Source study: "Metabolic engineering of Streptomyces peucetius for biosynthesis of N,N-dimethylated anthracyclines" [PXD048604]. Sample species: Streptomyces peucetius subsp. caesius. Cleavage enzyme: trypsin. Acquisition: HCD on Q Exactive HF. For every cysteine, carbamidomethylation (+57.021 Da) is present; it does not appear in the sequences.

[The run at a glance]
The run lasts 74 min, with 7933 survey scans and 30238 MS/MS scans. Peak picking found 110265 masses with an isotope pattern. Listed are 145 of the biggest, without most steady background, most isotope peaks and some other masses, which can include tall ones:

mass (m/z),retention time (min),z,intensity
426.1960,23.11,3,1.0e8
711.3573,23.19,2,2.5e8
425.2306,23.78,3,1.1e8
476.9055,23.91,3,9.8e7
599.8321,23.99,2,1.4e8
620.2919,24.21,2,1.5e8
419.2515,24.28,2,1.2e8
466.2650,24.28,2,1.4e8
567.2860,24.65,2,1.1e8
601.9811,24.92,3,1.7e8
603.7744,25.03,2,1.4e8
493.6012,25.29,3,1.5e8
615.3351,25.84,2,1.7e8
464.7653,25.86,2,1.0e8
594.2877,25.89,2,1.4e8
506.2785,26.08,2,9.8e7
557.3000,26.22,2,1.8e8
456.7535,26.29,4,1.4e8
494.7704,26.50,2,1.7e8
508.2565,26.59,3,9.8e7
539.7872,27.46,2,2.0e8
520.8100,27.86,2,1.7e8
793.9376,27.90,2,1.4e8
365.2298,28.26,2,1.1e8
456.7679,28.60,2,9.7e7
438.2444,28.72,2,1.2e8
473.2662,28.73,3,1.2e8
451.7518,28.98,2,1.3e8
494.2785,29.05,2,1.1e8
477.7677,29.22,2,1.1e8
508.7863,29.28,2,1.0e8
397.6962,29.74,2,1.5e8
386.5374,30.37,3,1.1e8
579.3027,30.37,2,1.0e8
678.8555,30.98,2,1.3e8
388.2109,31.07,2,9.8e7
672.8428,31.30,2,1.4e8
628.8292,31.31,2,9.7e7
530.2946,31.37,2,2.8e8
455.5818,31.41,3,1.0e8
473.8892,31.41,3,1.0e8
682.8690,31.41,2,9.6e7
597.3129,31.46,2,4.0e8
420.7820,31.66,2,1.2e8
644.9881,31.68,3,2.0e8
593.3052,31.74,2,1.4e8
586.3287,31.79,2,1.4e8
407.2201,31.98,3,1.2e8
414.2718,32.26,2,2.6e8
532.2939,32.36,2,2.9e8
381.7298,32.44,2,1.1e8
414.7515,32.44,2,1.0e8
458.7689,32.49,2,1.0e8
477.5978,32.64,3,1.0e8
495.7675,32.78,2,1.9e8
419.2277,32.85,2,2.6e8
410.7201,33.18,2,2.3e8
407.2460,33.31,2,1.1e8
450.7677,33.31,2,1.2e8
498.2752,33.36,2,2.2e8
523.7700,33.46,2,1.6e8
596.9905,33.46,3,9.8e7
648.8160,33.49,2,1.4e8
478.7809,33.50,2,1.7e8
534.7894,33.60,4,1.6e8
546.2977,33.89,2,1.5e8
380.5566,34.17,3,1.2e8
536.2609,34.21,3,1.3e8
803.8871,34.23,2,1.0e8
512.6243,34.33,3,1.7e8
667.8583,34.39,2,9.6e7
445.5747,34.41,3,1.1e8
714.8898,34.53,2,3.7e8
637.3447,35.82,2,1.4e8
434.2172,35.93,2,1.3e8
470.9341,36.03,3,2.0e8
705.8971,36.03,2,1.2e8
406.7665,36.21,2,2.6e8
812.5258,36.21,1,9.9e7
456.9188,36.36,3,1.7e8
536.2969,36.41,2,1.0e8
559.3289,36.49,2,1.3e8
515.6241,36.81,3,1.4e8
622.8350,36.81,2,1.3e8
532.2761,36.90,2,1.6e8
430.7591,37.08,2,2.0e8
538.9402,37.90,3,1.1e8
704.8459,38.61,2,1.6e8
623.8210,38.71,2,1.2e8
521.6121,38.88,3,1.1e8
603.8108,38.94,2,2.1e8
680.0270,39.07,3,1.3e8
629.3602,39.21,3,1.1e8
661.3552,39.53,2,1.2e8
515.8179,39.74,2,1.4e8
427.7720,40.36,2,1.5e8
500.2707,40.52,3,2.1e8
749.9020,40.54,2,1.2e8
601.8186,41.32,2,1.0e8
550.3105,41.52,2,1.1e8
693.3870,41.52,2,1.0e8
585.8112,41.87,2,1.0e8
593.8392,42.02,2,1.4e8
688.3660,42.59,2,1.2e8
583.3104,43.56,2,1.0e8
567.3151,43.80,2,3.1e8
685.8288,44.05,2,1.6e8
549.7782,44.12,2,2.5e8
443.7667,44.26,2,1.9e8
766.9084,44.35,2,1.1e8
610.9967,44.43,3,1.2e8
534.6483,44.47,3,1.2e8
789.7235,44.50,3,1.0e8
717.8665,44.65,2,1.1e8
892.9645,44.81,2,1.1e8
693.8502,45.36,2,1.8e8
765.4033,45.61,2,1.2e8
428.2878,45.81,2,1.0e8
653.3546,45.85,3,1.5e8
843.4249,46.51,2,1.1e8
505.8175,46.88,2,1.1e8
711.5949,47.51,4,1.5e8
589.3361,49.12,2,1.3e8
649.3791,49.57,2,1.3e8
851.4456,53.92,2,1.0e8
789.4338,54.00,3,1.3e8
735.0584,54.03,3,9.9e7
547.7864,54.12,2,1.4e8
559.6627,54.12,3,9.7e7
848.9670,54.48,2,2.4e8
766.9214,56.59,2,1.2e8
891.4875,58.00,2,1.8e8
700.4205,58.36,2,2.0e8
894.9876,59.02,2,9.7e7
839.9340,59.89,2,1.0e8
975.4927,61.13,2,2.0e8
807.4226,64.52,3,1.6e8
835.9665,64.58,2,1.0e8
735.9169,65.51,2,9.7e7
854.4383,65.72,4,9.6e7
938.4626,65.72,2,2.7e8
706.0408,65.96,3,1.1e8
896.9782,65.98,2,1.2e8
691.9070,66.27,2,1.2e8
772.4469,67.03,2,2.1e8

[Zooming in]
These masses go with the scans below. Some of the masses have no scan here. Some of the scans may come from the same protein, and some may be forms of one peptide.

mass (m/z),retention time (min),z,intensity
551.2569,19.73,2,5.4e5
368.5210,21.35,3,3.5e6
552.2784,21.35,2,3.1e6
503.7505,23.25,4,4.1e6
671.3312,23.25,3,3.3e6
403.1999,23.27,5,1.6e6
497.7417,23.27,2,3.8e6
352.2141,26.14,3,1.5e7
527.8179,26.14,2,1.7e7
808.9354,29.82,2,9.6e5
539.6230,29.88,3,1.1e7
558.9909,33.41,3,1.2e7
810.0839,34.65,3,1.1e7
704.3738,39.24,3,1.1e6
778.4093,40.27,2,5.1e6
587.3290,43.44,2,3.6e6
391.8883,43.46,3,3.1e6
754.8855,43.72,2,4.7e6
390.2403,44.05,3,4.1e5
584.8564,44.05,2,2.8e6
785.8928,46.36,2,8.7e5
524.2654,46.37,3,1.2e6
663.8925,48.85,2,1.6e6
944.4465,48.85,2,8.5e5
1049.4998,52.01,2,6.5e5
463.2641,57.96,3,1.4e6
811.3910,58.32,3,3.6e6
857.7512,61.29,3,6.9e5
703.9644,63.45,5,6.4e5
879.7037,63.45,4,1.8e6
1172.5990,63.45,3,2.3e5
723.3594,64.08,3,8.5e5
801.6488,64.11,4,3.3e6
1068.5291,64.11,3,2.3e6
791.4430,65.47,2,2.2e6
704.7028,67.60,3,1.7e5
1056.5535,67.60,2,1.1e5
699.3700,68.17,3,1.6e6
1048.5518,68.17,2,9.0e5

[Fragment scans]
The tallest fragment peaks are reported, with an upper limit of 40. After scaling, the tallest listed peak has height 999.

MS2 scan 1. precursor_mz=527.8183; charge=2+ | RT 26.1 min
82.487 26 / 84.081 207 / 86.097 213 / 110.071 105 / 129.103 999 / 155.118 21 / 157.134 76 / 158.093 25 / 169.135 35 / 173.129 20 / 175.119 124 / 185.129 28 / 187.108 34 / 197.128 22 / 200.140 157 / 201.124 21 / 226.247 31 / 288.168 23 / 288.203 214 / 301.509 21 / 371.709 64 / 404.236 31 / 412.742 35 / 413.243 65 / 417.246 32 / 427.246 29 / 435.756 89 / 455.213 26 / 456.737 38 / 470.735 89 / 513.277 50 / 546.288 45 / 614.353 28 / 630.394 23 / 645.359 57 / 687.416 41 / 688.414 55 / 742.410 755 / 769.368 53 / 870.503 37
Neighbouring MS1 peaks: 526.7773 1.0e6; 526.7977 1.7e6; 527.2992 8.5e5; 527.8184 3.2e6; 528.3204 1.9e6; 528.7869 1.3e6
Sequences that fit:
#1 LAKPVEELR: very strong, 99%
Source protein: Putative cytochrome P450 (cyp7863, Q70AS3)
Assignments:
K-17 immonium 84.08
L/I immonium 86.10
a2 157.13
y1-17 158.09
y1 175.12
b2 185.13
b4-17(2+) 197.13
internal-AK 200.14
y2 288.20
y6(2+) 371.71
y3 417.25
y7-17(2+) 427.25
y7(2+) 435.76
internal-PVEE 455.21
y4 546.29
y5 645.36
y6 742.41
y7 870.50

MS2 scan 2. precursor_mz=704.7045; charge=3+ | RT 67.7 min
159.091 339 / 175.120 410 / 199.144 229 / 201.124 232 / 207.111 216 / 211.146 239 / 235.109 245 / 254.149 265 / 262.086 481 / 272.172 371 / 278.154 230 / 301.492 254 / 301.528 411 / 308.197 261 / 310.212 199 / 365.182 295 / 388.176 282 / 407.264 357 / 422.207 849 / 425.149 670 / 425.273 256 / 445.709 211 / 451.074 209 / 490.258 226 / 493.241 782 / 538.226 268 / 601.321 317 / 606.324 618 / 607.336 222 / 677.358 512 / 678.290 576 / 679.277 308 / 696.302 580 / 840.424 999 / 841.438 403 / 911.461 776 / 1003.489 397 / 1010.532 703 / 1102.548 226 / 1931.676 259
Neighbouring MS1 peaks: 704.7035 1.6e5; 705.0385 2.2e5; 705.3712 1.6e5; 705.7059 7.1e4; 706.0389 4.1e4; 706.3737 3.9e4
Sequences that fit:
#1 M[Oxidation]NYLASPPLVVAYALAGSMK: very strong, 99%
Source protein: Aconitate hydratase (acnA, A0ABY6IE04)
Assignments:
internal-VV 199.14
b2 262.09
y2 278.15
internal-PPL 308.20
internal-PLV 310.21
y3 365.18
internal-PPLV 407.26
y4 422.21
b3 425.15
y5 493.24
b4 538.23
y6 606.32
y7 677.36
b6-18 678.29
b6-17 679.28
b6 696.30
y8 840.42
y9 911.46
b9 1003.49
y10 1010.53
b10 1102.55

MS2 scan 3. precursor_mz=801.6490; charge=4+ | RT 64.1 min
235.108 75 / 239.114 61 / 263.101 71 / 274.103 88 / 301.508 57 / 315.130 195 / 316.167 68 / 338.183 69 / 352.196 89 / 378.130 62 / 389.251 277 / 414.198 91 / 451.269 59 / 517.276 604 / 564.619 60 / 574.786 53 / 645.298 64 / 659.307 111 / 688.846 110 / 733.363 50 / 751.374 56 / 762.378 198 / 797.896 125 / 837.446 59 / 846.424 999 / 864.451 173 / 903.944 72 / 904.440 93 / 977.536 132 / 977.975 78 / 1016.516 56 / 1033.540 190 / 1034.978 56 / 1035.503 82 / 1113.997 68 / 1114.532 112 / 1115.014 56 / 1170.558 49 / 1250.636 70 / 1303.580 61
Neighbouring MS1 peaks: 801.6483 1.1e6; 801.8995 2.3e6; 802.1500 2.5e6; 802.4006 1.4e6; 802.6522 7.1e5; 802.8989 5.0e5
Sequences that fit:
#1 GEQVVTHLLSADFDPAFVEDPERFDITR: very strong, 99%
Source protein: Putative cytochrome P450 (cyp7863, Q70AS3)
Assignments:
internal-DF-28 235.11
internal-TH 239.11
internal-DF 263.10
internal-SAD 274.10
b3 315.13
internal-PAF 316.17
internal-VTH 338.18
internal-THL 352.20
internal-DFD 378.13
y3 389.25
b4 414.20
internal-VTHL 451.27
y8(2+) 517.28
y14(3+) 564.62
y9(2+) 574.79
internal-PERFD 645.30
internal-PAFVED 659.31
y11(2+) 688.85
b7-18 733.36
b7 751.37
y12(2+) 762.38
y13(2+) 797.90
y14(2+) 846.42
b8 864.45
y15(2+) 903.94
y15(2+) M+1 904.44
b9 977.54
y8-17 1016.52
y8 1033.54
y17(2+) 1034.98
y20(2+) 1170.56
b12 1250.64

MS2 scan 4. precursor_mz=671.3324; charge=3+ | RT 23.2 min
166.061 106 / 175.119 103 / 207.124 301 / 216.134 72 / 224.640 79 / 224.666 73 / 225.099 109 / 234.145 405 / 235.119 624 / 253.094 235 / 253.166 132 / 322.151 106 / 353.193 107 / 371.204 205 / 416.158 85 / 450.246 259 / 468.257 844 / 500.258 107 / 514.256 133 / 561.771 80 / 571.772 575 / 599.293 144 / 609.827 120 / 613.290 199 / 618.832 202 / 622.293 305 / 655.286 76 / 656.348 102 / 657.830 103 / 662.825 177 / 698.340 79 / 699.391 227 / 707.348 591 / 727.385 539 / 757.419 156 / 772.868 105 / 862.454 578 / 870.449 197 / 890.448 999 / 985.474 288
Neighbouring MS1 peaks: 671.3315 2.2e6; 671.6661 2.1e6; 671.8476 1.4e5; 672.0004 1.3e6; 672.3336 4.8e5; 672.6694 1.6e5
Sequences that fit:
#1 LRNANSAYHDTVAMPHSK: very strong, 99%
Assignments:
internal-PH-28 207.12
y2-18 216.13
internal-HS 225.10
y2 234.15
internal-PH 235.12
internal-HD 253.09
b2-17 253.17
internal-PHS 322.15
y3-18 353.19
y3 371.20
internal-YHD 416.16
y4-18 450.25
y4 468.26
b9(2+) 514.26
y10(2+) 561.77
b10(2+) 571.77
y5 599.29
b11-18(2+) 613.29
b11(2+) 622.29
b6 656.35
b12-18(2+) 662.83
b13-18(2+) 698.34
a7 699.39
b13(2+) 707.35
b7 727.39
b14(2+) 772.87
a8 862.45
y8 870.45
b8 890.45
y9 985.47

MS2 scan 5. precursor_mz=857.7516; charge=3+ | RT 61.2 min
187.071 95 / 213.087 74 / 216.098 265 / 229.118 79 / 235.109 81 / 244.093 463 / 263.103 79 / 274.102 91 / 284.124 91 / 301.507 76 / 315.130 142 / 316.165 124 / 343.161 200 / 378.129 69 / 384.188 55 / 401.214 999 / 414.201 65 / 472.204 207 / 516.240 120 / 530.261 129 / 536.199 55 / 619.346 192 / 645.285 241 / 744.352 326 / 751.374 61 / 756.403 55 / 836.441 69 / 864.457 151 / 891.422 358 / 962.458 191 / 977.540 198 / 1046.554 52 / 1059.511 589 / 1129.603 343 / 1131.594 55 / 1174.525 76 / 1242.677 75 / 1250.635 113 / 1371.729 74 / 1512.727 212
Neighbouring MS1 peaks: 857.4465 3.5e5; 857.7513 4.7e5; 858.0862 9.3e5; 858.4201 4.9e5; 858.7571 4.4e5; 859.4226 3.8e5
Compared with scan 3, the neutral mass is about 632.33 Da lighter. The peaks in common include that scan's b3, b4, b7, b8, b9 and b12. Shifted by that mass, divided by the ion's charge: that scan's y8 to 401.21 (y3 here), y14(2+) to 530.26 (y9(2+) here).
Sequences that fit:
#1 GEQVVTHLLSADFDPAFVEDPER: very strong, 99%
Source protein: Putative cytochrome P450 (cyp7863, Q70AS3)
Assignments:
b2 187.07
internal-DP 213.09
internal-VE 229.12
internal-DF-28 235.11
internal-DF 263.10
internal-SAD 274.10
internal-DPA 284.12
b3 315.13
internal-PAF 316.17
internal-DFD 378.13
y3-17 384.19
y3 401.21
b4 414.20
y4 516.24
y9(2+) 530.26
y5 645.29
y6 744.35
b7 751.37
b8 864.46
y7 891.42
y8 962.46
b9 977.54
b10-18 1046.55
y9 1059.51
b12 1250.64
b14 1512.73

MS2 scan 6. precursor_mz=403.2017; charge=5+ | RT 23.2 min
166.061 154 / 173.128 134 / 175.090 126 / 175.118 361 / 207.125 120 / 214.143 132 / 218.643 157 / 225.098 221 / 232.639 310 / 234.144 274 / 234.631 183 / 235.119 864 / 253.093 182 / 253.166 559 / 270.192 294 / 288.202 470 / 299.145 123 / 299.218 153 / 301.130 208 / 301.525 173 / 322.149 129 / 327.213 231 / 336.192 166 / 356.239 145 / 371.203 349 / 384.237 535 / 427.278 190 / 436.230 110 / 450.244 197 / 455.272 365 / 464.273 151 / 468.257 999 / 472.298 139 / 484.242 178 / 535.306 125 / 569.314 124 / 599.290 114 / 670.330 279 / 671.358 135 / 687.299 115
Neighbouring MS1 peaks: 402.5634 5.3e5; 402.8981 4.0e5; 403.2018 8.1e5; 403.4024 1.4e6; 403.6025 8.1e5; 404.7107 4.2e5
Same neutral mass as scan 4, at another charge and at about the same time. Shared peaks include that scan's y2, y3, y4 and y5.
Sequences that fit:
#1 LRNANSAYHDTVAMPHSK: very strong, 99%
Assignments:
internal-PH-28 207.13
internal-HS 225.10
y2 234.14
y4(2+) 234.63
internal-PH 235.12
internal-HD 253.09
b2-17 253.17
b2 270.19
internal-YH 301.13
internal-PHS 322.15
a3 356.24
y3 371.20
b3 384.24
a4 427.28
y4-18 450.24
b4 455.27
y4 468.26
y9-18(2+) 484.24
b5 569.31
y5 599.29
y6 670.33

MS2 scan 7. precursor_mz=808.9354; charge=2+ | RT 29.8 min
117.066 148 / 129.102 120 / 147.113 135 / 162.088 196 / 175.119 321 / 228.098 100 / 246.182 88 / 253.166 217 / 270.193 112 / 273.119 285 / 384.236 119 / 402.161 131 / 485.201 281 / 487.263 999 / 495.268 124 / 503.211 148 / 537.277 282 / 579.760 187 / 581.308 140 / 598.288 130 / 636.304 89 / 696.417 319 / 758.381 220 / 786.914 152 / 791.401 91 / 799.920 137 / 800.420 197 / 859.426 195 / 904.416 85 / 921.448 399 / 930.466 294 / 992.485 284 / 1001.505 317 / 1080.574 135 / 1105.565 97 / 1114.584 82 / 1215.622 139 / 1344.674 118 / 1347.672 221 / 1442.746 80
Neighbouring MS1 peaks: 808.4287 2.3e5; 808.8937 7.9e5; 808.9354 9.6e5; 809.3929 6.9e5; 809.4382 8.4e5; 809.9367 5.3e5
Sequences that fit:
#1 LRNQIAPGTEGGFTR: strong, 90%
Source protein: Aconitate hydratase (acnA, A0ABY6IE04)
Assignments:
y1 175.12
b2-17 253.17
b2 270.19
b3 384.24
b4-17 495.27
y5 537.28
b6 696.42
precursor-18(2+) 799.92
precursor-17(2+) 800.42
y9-17 904.42
y9 921.45
y10 992.49
b10 1080.57
y11 1105.57
y12-18 1215.62
y13 1347.67
b14 1442.75

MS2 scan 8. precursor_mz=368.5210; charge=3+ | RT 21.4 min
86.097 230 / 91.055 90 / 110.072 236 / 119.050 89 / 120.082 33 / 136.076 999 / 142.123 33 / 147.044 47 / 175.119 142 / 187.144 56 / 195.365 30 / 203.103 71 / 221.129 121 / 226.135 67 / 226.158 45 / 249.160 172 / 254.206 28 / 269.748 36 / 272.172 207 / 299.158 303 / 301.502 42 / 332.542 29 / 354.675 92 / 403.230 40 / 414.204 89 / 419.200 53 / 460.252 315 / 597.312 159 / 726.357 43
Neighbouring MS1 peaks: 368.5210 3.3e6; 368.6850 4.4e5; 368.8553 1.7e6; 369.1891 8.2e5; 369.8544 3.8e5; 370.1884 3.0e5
Sequences that fit:
#1 YLTEHGVER: very strong, 99%
Source protein: Aconitate hydratase (acnA, A0ABY6IE04)
Assignments:
L/I immonium 86.10
H immonium 110.07
Y immonium 136.08
y1 175.12
a2 249.16
y5(2+) 299.16
y6-18(2+) 354.68
y3 403.23
y7(2+) 414.20
y4 460.25
y5 597.31
y6 726.36

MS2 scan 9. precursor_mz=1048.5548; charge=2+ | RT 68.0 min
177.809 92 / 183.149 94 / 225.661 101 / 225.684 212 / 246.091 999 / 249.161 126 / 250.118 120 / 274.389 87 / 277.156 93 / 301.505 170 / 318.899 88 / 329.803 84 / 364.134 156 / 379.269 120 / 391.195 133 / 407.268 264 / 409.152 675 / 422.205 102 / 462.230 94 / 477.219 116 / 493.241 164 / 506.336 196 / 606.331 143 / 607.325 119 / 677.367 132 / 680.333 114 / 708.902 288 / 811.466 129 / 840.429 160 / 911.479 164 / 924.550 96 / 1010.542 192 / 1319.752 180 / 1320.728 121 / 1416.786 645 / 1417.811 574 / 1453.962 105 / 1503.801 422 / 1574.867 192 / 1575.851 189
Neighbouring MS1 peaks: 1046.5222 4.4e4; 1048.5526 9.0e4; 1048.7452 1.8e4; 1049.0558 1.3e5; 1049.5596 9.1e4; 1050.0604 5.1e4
Relative to scan 2, the neutral mass is about 16.00 Da lighter. The peaks in common include that scan's y4, y5, y6, y7, y8, y9 and y10. Shifted by that mass: that scan's b2 to 246.09, b3 to 409.15.
Sequences that fit:
#1 MNYLASPPLVVAYALAGSMK: very strong, 99%
Source protein: Aconitate hydratase (acnA, A0ABY6IE04)
Assignments:
b2 246.09
internal-YL-28 249.16
internal-YL 277.16
internal-NYL 391.20
internal-PPLV 407.27
b3 409.15
y4 422.21
y5 493.24
internal-PPLVV 506.34
y6 606.33
y7 677.37
y14(2+) 708.90
y8 840.43
y9 911.48
y10 1010.54
y13 1319.75
y14 1416.79
y15 1503.80
y16 1574.87

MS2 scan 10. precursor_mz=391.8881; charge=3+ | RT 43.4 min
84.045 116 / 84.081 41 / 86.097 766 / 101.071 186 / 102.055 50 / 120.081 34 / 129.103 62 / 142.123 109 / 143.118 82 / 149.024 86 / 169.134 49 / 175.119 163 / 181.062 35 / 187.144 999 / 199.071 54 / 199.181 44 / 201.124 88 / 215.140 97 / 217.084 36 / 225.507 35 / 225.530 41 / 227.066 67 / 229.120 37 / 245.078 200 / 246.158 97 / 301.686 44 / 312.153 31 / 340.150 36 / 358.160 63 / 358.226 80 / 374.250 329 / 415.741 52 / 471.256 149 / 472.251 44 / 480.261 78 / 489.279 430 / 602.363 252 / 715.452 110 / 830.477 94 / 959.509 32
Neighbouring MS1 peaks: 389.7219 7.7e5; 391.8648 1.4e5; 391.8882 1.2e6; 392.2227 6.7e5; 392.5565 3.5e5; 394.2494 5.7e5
Sequences that fit:
#1 TIEDLLDKAR: very strong, 99%
Assignments:
E-18 immonium 84.05
K-17 immonium 84.08
L/I immonium 86.10
E immonium 102.06
y1 175.12
a2 187.14
internal-DL-28 201.12
b2 215.14
internal-ED-28 217.08
internal-ED-18 227.07
internal-DL 229.12
internal-ED 245.08
y2 246.16
y5(2+) 301.69
internal-IED-18 340.15
internal-IED 358.16
y6(2+) 358.23
y3 374.25
y7(2+) 415.74
y8-18(2+) 471.26
y4-17 472.25
y8(2+) 480.26
y4 489.28
y5 602.36
y6 715.45
y7 830.48
y8 959.51

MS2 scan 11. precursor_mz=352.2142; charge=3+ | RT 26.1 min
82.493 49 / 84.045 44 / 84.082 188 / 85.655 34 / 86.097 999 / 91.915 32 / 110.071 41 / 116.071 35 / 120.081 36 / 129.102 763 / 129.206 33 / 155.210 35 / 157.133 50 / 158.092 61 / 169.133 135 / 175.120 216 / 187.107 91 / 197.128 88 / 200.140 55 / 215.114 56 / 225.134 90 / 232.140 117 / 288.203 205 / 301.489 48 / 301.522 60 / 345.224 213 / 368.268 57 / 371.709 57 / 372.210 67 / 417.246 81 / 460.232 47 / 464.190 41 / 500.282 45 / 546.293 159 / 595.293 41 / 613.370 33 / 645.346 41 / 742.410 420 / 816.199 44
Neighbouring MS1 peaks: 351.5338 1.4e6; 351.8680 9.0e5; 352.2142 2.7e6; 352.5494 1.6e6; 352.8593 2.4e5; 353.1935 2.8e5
Same neutral mass as scan 1, at another charge and at about the same time. Shared peaks include scan 1's y1, y2, y3, y4, y6 and y6(2+).
Sequences that fit:
#1 LAKPVEELR: very strong, 99%
Source protein: Putative cytochrome P450 (cyp7863, Q70AS3)
Assignments:
E-18 immonium 84.05
K-17 immonium 84.08
L/I immonium 86.10
a2 157.13
y1-17 158.09
y1 175.12
b4-17(2+) 197.13
internal-AK 200.14
y2 288.20
y6(2+) 371.71
y3 417.25
y4 546.29
y6 742.41

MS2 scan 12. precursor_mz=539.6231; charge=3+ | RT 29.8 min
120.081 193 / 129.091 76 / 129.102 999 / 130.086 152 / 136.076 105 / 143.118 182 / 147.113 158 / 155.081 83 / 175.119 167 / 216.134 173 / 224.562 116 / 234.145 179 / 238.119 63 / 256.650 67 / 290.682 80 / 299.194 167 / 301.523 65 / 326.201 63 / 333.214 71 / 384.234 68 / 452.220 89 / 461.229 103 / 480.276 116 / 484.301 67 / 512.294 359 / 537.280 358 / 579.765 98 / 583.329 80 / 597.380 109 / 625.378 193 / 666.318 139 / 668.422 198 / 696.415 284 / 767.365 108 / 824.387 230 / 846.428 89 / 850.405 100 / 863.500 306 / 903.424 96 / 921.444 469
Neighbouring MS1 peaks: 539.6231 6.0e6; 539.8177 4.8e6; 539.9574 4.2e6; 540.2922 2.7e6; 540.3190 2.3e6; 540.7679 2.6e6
Same neutral mass as scan 7, at another charge and at about the same time. Recurring here: that scan's b3, b6, y1, y5 and y9.
Sequences that fit:
#1 LRNQIAPGTEGGFTR: very strong, 99%
Source protein: Aconitate hydratase (acnA, A0ABY6IE04)
Assignments:
F immonium 120.08
internal-PG 155.08
y1 175.12
b4(2+) 256.65
b3 384.23
y9-18(2+) 452.22
y9(2+) 461.23
a4 484.30
b4 512.29
y5 537.28
a5 597.38
b5 625.38
y6 666.32
a6 668.42
b6 696.42
y7 767.37
y8 824.39
y9-18 903.42
y9 921.44

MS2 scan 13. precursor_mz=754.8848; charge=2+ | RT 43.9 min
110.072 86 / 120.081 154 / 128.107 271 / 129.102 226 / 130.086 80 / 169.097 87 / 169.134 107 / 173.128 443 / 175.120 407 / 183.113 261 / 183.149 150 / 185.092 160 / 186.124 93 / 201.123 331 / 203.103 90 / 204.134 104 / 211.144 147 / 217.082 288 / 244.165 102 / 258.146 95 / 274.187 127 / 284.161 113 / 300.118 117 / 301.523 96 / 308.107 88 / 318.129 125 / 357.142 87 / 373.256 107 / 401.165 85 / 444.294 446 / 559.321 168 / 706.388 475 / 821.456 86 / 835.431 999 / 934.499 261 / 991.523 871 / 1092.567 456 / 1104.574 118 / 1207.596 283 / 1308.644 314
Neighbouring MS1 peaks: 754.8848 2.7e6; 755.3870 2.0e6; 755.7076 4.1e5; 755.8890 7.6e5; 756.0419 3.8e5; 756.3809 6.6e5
Sequences that fit:
#1 VTTDTGVEFDAVVR: very strong, 99%
Source protein: Aconitate hydratase (acnA, A0ABY6IE04)
Assignments:
F immonium 120.08
a2 173.13
y1 175.12
b2-18 183.11
internal-TT-18 185.09
b2 201.12
internal-TT 203.10
internal-TD 217.08
internal-TGV 258.15
y2 274.19
b3-18 284.16
internal-TTD-18 300.12
internal-TTD 318.13
y3 373.26
y4 444.29
y5 559.32
y6 706.39
y7 835.43
y8 934.50
y9 991.52
y10 1092.57
y11 1207.60
y12 1308.64

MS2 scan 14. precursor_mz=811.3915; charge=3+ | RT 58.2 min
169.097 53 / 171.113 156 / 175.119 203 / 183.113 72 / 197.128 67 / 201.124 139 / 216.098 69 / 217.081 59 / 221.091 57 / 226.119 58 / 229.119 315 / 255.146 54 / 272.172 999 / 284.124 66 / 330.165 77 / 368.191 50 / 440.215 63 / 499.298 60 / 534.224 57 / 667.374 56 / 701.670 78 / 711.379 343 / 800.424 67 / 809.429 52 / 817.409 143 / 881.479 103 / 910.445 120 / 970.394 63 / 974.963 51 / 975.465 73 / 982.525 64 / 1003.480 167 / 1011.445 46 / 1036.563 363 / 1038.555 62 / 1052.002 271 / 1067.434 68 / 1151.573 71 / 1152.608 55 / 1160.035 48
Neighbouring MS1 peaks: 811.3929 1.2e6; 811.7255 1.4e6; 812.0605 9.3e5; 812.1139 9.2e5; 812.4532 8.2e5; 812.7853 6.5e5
Sequences that fit:
#1 IDTPGEADYYRN[Deamidated]GGIMQYVLR: very strong, 98%
Source protein: Aconitate hydratase (acnA, A0ABY6IE04)
Assignments:
internal-GI 171.11
y1 175.12
a2 201.12
internal-DT 217.08
b2 229.12
internal-PGE 284.12
b3 330.17
y18(3+) 701.67
y6 809.43
y13(2+) 817.41
y15(2+) 910.45
y16(2+) 974.96
y16(2+) M+1 975.47
y17(2+) 1003.48
y9 1036.56
y18(2+) 1052.00
y10 1151.57
y20(2+) 1160.04

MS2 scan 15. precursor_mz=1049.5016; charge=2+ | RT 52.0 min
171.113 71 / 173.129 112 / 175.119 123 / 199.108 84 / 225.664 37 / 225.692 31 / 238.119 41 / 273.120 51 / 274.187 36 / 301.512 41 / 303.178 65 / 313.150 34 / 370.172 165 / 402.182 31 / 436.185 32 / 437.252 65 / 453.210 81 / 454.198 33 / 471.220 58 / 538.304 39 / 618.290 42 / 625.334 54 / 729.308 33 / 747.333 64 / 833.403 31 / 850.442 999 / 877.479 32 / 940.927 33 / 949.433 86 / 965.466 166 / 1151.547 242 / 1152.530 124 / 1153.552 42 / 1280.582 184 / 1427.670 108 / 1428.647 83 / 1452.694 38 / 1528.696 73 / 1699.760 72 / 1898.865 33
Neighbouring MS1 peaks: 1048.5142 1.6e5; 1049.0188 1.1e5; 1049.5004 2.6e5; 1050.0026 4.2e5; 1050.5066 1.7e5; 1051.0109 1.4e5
Sequences that fit:
#1 SIPTGNTFEWDPQSTYVR: very strong, 99%
Source protein: Aconitate hydratase (acnA, A0ABY6IE04)
Assignments:
internal-PT-28 171.11
a2 173.13
y1 175.12
internal-PT 199.11
internal-TGN 273.12
y2 274.19
internal-PQS 313.15
internal-PTGN 370.17
y3 437.25
internal-PTGNT 471.22
y4 538.30
internal-PTGNTF 618.29
y5 625.33
y7-17 833.40
y7 850.44
y16-17(2+) 940.93
y16(2+) 949.43
y8 965.47
y9 1151.55
y10 1280.58
y11 1427.67
y12 1528.70
y14 1699.76

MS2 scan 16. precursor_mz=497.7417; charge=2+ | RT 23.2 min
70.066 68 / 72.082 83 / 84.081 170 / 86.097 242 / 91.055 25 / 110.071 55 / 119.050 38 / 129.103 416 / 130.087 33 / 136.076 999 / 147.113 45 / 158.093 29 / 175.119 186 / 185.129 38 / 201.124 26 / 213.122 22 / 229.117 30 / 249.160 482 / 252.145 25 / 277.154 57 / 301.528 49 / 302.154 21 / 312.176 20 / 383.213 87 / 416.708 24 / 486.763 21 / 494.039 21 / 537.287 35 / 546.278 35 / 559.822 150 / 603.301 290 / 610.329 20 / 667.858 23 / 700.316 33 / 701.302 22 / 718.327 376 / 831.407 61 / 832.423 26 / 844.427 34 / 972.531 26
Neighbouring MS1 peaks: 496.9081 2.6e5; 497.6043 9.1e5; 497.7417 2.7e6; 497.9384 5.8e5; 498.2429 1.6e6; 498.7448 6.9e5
Sequences that fit:
#1 YLDGYAHR: very strong, 99%
Assignments:
L/I immonium 86.10
H immonium 110.07
Y immonium 136.08
y1-17 158.09
y1 175.12
internal-LD-28 201.12
internal-LD 229.12
a2 249.16
b2 277.15
y5(2+) 302.15
y2 312.18
y3 383.21
y4 546.28
y5 603.30
y6-18 700.32
y6-17 701.30
y6 718.33
y7 831.41

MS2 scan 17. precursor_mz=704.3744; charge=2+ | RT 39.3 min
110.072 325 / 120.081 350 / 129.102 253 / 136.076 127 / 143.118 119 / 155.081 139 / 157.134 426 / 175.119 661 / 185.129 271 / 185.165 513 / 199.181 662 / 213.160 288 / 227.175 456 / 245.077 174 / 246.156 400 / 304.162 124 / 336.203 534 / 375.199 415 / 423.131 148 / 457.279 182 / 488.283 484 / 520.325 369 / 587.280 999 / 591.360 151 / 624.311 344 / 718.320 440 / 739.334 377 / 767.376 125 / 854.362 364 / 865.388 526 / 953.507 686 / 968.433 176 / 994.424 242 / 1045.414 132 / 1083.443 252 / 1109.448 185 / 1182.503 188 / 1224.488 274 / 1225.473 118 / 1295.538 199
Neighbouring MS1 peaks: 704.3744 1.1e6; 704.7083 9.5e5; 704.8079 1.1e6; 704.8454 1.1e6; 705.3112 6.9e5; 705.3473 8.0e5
Sequences that fit: no confident match

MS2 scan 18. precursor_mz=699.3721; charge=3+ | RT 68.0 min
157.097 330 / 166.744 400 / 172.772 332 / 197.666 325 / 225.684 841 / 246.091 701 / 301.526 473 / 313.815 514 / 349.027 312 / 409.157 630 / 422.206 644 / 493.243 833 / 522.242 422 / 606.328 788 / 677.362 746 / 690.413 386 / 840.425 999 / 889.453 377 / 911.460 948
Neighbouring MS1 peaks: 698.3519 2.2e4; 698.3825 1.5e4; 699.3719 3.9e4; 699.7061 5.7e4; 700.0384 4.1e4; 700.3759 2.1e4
Same neutral mass as scan 9, in a different charge state and at about the same time. Recurring here: scan 9's b2, b3, y4, y5, y6, y7, y8 and y9.
Sequences that fit:
#1 MNYLASPPLVVAYALAGSMK: strong, 90%
Source protein: Aconitate hydratase (acnA, A0ABY6IE04)
Assignments:
b2 246.09
b3 409.16
y4 422.21
y5 493.24
b4 522.24
y6 606.33
y7 677.36
y8 840.43
y9 911.46

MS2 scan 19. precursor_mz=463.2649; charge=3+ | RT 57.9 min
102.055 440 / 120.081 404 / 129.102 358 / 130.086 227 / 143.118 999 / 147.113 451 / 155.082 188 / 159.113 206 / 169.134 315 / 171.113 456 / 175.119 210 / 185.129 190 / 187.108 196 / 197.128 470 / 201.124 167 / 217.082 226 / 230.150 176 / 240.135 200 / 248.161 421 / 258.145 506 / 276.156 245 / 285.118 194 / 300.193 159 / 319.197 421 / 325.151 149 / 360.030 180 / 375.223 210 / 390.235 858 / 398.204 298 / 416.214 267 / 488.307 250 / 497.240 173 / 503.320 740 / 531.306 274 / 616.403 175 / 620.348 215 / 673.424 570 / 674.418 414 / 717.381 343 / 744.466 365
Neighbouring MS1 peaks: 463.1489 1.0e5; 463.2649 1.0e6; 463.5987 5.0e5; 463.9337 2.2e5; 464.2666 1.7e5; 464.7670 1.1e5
Sequences that fit:
#1 SGLSAVEAGLLAATK: very strong, 99%
Assignments:
E immonium 102.06
y1-18 129.10
y1-17 130.09
internal-GL-28 143.12
y1 147.11
internal-GL 171.11
internal-LA 185.13
y4-17(2+) 187.11
internal-LS 201.12
a3 230.15
b3-18 240.14
y2 248.16
b3 258.15
y6-17(2+) 300.19
y3 319.20
y4 390.24
b5-18 398.20
b5 416.21
y5 503.32
y6 616.40
y7 673.42
y8 744.47

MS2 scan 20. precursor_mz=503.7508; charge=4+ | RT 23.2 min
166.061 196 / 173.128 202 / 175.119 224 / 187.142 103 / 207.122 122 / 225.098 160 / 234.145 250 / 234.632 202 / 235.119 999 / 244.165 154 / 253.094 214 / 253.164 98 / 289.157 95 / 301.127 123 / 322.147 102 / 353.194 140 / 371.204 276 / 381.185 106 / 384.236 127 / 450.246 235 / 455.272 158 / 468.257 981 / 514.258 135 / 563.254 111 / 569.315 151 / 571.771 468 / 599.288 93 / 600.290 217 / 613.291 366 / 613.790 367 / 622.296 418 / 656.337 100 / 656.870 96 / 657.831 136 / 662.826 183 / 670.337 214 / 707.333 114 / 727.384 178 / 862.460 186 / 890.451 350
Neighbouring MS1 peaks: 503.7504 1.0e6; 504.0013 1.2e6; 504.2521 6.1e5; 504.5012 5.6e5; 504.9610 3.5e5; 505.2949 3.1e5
The same neutral mass as scan 4, at another charge and at about the same time. The peaks in common include scan 4's b7, b8, b9(2+), b10(2+), b11(2+), y2, y3 and y4.
Sequences that fit:
#1 LRNANSAYHDTVAMPHSK: very strong, 99%
Assignments:
internal-PH-28 207.12
internal-HS 225.10
y2 234.15
y4(2+) 234.63
internal-PH 235.12
internal-HD 253.09
b2-17 253.16
y3-18 353.19
y3 371.20
b3 384.24
y4-18 450.25
b4 455.27
y4 468.26
b9(2+) 514.26
b10-17(2+) 563.25
b5 569.32
b10(2+) 571.77
b11-18(2+) 613.29
b11-18(2+) M+1 613.79
b11(2+) 622.30
b12-18(2+) 662.83
y6 670.34
b7 727.38
a8 862.46
b8 890.45

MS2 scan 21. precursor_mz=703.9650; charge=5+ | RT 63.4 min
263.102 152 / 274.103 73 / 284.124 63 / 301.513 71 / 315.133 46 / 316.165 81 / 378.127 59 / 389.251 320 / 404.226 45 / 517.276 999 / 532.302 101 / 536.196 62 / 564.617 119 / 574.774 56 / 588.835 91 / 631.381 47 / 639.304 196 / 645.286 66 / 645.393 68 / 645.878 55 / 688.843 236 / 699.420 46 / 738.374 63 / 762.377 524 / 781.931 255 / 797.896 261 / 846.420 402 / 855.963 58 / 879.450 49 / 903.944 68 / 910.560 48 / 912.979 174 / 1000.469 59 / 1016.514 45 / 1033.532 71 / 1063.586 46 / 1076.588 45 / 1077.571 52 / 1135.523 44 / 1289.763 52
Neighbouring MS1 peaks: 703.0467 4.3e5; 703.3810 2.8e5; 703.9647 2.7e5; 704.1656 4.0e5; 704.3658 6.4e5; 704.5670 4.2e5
Against scan 3, the neutral mass is about 312.22 Da heavier. Shared peaks include that scan's y8, y8(2+), y11(2+), y12(2+), y13(2+), y14(2+), y14(3+) and y15(2+). Shifted by that mass: that scan's b7 to 1063.59 (b10 here), b9 to 1289.76 (b12 here).
Sequences that fit:
#1 IAKGEQVVTHLLSADFDPAFVEDPERFDITR: strong, 90%
Source protein: Putative cytochrome P450 (cyp7863, Q70AS3)
Assignments:
internal-DF 263.10
internal-SAD 274.10
internal-DPA 284.12
internal-PAF 316.17
internal-DFD 378.13
y3 389.25
y6(2+) 404.23
y8(2+) 517.28
b10(2+) 532.30
y14(3+) 564.62
b11(2+) 588.84
y10(2+) 639.30
y11(2+) 688.84
y12(2+) 762.38
b15(2+) 781.93
y13(2+) 797.90
y14(2+) 846.42
y15(2+) 903.94
b17(2+) 912.98
y8-17 1016.51
y8 1033.53
b10 1063.59
b12 1289.76

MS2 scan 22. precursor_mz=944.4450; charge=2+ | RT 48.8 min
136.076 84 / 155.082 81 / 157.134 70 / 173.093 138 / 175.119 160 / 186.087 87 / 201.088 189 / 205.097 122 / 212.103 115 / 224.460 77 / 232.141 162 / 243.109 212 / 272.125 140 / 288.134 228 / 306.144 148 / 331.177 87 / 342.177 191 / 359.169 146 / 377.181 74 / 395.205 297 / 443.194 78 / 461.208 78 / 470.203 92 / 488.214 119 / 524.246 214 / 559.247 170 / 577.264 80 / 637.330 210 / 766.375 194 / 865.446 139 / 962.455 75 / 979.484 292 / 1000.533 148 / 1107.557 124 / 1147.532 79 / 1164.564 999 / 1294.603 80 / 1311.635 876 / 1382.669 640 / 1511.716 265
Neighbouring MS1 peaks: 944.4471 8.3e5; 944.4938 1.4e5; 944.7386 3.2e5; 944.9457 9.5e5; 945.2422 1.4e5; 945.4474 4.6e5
Sequences that fit:
#1 FGTAEAFGQNVELEYGR: strong, 90%
Source protein: Aconitate hydratase (acnA, A0ABY6IE04)
Assignments:
Y immonium 136.08
internal-TA-18 155.08
internal-TA 173.09
y1 175.12
internal-GQ 186.09
internal-AE 201.09
b2 205.10
y2 232.14
internal-QN 243.11
internal-AEA 272.13
b3-18 288.13
b3 306.14
internal-QNV 342.18
b4-18 359.17
b4 377.18
y3 395.21
b5-18 488.21
y4 524.25
b6-18 559.25
b6 577.26
y5 637.33
y6 766.38
y7 865.45
y8-17 962.46
y8 979.48
y10-17 1147.53
y10 1164.56
y11-17 1294.60
y11 1311.64
y12 1382.67
y13 1511.72

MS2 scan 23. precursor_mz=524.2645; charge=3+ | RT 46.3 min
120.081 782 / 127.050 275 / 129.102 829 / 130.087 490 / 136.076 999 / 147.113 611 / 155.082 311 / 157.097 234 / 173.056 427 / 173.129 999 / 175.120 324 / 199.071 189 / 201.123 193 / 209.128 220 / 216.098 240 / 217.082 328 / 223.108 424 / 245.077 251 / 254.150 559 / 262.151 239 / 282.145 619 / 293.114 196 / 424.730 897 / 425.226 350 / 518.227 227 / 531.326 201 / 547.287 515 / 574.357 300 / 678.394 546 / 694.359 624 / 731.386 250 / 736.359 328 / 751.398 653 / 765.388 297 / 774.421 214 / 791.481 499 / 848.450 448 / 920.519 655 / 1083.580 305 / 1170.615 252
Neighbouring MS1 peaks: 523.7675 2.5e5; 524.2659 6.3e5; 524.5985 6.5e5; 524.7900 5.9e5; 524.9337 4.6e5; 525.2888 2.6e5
Sequences that fit:
#1 VGDESYEIFRLDK: very strong, 99%
Source protein: Aconitate hydratase (acnA, A0ABY6IE04)
Assignments:
F immonium 120.08
a2 129.10
y1-17 130.09
Y immonium 136.08
y1 147.11
b2 157.10
y4 531.33
y5 678.39
y12(2+) 736.36
y6 791.48
y7 920.52
y8 1083.58
y9 1170.62

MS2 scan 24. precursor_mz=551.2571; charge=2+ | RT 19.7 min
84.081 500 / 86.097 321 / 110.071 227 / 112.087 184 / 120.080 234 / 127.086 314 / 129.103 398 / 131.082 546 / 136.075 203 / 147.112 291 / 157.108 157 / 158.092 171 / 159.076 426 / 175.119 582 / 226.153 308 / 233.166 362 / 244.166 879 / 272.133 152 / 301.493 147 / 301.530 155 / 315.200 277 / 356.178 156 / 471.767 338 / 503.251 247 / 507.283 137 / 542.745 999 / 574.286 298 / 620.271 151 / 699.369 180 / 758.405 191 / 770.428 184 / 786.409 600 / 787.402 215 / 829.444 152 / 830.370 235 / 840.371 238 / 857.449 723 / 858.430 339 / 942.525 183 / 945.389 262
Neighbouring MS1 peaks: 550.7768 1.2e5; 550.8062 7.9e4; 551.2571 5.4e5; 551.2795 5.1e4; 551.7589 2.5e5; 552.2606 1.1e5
Sequences that fit:
#1 RDFNSYGSR: very strong, 99%
Source protein: Aconitate hydratase (acnA, A0ABY6IE04)
Assignments:
R-17 immonium 112.09
F immonium 120.08
Y immonium 136.08
y1-18 157.11
y1-17 158.09
y1 175.12
b2 272.13
precursor-17(2+) 542.75
b5 620.27
y7 830.37
b7 840.37
y8 945.39

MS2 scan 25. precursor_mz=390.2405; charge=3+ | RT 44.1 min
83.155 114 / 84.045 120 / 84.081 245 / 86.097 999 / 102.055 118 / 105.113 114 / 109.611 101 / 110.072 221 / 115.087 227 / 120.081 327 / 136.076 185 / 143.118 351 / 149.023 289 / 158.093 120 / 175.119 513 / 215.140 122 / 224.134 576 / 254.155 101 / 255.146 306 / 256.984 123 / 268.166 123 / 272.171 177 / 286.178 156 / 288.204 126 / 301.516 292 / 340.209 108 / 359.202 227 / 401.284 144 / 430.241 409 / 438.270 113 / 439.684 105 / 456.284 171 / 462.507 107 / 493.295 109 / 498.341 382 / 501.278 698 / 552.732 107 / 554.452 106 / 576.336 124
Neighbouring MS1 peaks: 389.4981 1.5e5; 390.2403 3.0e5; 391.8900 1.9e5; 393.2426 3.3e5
Sequences that fit:
#1 VATLALVAASPR: very strong, 99%
Source protein: 4-carboxymuconolactone decarboxylase (pcaC, A0ABY6IEK1)
Assignments:
L/I immonium 86.10
a2 143.12
y1-17 158.09
y1 175.12
internal-TL 215.14
b3-18 254.16
y2-17 255.15
internal-ATL-18 268.17
y2 272.17
internal-ATL 286.18
y3 359.20
y4 430.24
b5-18 438.27
b5 456.28
y5 501.28

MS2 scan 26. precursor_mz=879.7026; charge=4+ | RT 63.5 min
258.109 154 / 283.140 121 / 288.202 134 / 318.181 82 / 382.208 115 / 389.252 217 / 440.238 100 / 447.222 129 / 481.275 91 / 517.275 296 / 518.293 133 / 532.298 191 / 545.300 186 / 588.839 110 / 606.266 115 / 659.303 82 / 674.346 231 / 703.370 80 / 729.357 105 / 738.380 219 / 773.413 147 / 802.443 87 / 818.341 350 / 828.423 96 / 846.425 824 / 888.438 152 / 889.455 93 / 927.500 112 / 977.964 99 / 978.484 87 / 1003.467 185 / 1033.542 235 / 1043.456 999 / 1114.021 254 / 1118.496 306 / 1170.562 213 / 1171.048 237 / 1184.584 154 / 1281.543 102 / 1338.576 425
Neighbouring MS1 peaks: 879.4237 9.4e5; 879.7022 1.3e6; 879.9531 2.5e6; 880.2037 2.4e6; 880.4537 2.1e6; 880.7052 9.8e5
The same neutral mass as scan 21, in a different charge state and at about the same time. Shared peaks include that scan's b10(2+), b11(2+), y3, y8, y8(2+) and y14(2+).
Sequences that fit:
#1 IAKGEQVVTHLLSADFDPAFVEDPERFDITR: weak, 60%
Source protein: Putative cytochrome P450 (cyp7863, Q70AS3), if the peptide is right
Assignments:
y3 389.25
b5-18 481.28
y8(2+) 517.28
b10(2+) 532.30
b11(2+) 588.84
internal-PAFVED 659.30
b15-17(2+) 773.41
b23(3+) 828.42
y14(2+) 846.43
y8 1033.54
y19(2+) 1114.02
y20(2+) 1170.56
Probable co-eluting peptide: LGFEPGQVVQEIGYDDDVEQELR, 3+, precursor 879.09. Ions: y2 288.20, b3 318.18, b4 447.22, y5 674.35, b7 729.36, y7 888.44, b9 927.50, y8 1003.47, y9 1118.50, y11 1338.58

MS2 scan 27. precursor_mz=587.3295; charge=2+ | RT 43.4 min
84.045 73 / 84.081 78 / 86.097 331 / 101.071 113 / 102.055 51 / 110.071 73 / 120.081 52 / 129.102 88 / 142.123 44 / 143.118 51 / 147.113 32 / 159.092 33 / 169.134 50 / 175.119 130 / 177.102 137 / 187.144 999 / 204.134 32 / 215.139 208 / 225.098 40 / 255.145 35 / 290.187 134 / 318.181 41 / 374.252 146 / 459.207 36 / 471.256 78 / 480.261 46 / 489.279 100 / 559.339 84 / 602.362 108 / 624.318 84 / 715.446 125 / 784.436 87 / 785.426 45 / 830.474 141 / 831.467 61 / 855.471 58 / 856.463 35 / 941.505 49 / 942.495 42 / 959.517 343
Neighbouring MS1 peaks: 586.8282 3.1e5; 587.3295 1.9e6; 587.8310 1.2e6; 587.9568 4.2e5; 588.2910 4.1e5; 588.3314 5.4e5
Same neutral mass as scan 10, at another charge and at about the same time. Recurring here: that scan's y1, y3, y4, y5, y6, y7, y8 and y8(2+).
Sequences that fit:
#1 TIEDLLDKAR: very strong, 99%
Assignments:
E-18 immonium 84.05
K-17 immonium 84.08
L/I immonium 86.10
E immonium 102.06
y1 175.12
a2 187.14
b2 215.14
y3 374.25
b4 459.21
y8-18(2+) 471.26
y8(2+) 480.26
y4 489.28
y5 602.36
y6 715.45
y7 830.47
y8-18 941.51
y8-17 942.50
y8 959.52

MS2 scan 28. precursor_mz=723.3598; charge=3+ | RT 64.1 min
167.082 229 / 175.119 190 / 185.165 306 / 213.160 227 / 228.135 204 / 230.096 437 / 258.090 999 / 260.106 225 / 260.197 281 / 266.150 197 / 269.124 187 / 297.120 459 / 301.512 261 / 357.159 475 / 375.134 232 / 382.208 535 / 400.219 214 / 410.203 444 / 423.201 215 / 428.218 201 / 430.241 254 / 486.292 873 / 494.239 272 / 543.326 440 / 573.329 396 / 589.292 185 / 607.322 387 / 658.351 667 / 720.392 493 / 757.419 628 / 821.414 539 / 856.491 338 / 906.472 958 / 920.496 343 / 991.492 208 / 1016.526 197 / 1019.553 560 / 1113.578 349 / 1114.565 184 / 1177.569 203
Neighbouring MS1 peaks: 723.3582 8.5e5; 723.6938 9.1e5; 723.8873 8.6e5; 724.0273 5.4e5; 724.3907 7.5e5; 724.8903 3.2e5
Sequences that fit:
#1 VIMQDFTGVPCVVDLATM[Oxidation]R: strong, 90%
Source protein: Aconitate hydratase (acnA, A0ABY6IE04)
Assignments:
y1 175.12
a2 185.17
b2 213.16
internal-VPC 357.16
internal-MQD 375.13
y3 423.20
y4-64 430.24
y4 494.24
y5-64 543.33
y10(2+) 589.29
y5 607.32
y6-64 658.35
y7-64 757.42
y7 821.41
y8-64 856.49
y8 920.50
b9 991.49
y9-64 1016.53
y10-64 1113.58
y10 1177.57

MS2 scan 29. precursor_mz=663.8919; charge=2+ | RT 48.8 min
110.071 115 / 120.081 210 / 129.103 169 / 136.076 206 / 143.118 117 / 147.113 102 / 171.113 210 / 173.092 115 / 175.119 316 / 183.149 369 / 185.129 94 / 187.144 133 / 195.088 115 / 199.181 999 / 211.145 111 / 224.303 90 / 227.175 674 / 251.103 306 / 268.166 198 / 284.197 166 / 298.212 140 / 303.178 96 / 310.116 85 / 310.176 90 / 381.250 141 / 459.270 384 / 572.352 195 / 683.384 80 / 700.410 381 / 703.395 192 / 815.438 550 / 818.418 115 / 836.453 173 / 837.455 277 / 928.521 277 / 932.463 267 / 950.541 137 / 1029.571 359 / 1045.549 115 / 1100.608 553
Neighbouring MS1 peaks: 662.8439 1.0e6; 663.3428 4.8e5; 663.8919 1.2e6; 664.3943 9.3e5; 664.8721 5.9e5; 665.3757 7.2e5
Sequences that fit:
#1 LLATLDQLGVQR: very strong, 99%
Source protein: 4-carboxymuconolactone decarboxylase (pcaC, A0ABY6IEK1)
Assignments:
internal-LG-28 143.12
internal-LG 171.11
internal-AT 173.09
y1 175.12
internal-LA 185.13
a2 199.18
b2 227.18
b3 298.21
y2 303.18
b4-18 381.25
y4 459.27
y5 572.35
y6-17 683.38
y6 700.41
y7 815.44
y8 928.52
y9 1029.57
y10 1100.61

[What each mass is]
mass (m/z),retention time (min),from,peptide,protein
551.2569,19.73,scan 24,RDFNSYGSR,acnA
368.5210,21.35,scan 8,YLTEHGVER,acnA
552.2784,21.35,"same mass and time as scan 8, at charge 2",YLTEHGVER,acnA
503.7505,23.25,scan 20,LRNANSAYHDTVAMPHSK,-
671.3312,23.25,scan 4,LRNANSAYHDTVAMPHSK,-
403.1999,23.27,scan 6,LRNANSAYHDTVAMPHSK,-
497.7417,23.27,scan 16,YLDGYAHR,-
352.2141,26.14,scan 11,LAKPVEELR,Putative cytochrome P450 (Q70AS3)
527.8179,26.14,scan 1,LAKPVEELR,Putative cytochrome P450 (Q70AS3)
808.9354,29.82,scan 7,LRNQIAPGTEGGFTR,acnA
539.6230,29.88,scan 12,LRNQIAPGTEGGFTR,acnA
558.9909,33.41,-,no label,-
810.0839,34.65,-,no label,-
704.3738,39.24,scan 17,no label,-
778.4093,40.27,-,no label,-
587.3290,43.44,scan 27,TIEDLLDKAR,-
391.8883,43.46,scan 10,TIEDLLDKAR,-
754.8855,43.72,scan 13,VTTDTGVEFDAVVR,acnA
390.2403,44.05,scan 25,VATLALVAASPR,pcaC
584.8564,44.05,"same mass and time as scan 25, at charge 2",VATLALVAASPR,pcaC
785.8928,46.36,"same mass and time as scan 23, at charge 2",VGDESYEIFRLDK,acnA
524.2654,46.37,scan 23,VGDESYEIFRLDK,acnA
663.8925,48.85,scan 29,LLATLDQLGVQR,pcaC
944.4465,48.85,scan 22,FGTAEAFGQNVELEYGR,acnA
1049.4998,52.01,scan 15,SIPTGNTFEWDPQSTYVR,acnA
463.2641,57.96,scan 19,SGLSAVEAGLLAATK,-
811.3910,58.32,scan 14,IDTPGEADYYRN[Deamidated]GGIMQYVLR,acnA
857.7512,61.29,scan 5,GEQVVTHLLSADFDPAFVEDPER,Putative cytochrome P450 (Q70AS3)
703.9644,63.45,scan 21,IAKGEQVVTHLLSADFDPAFVEDPERFDITR,Putative cytochrome P450 (Q70AS3)
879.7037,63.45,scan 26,IAKGEQVVTHLLSADFDPAFVEDPERFDITR (uncertain),"Putative cytochrome P450 (Q70AS3), if the peptide is right"
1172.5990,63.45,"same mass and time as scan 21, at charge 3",IAKGEQVVTHLLSADFDPAFVEDPERFDITR,Putative cytochrome P450 (Q70AS3)
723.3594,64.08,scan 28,VIMQDFTGVPCVVDLATM[Oxidation]R,acnA
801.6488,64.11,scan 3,GEQVVTHLLSADFDPAFVEDPERFDITR,Putative cytochrome P450 (Q70AS3)
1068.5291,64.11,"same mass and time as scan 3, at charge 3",GEQVVTHLLSADFDPAFVEDPERFDITR,Putative cytochrome P450 (Q70AS3)
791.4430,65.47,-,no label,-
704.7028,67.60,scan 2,M[Oxidation]NYLASPPLVVAYALAGSMK,acnA
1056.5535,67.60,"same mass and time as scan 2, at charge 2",M[Oxidation]NYLASPPLVVAYALAGSMK,acnA
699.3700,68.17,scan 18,MNYLASPPLVVAYALAGSMK,acnA
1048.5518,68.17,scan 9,MNYLASPPLVVAYALAGSMK,acnA

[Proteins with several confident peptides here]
- Scans 1, 3, 5, 11 and 21: 4 peptides of Putative cytochrome P450 (cyp7863, Q70AS3). These scans cover residues 303-333 and 374-382 of its 399 residues. Scan 26 may belong here too.
- Scans 2, 7, 8, 9, 12, 13, 14, 15, 18, 22, 23, 24 and 28: 10 peptides of Aconitate hydratase (acnA, A0ABY6IE04). These scans cover residues 19-31, 86-104, 136-152, 562-581, 641-658, 709-726, 743-757 and 871-905 of its 910 residues.
- Scans 25 and 29: 2 peptides of 4-carboxymuconolactone decarboxylase (pcaC, A0ABY6IEK1). These scans cover residues 73-84 and 108-119 of its 425 residues.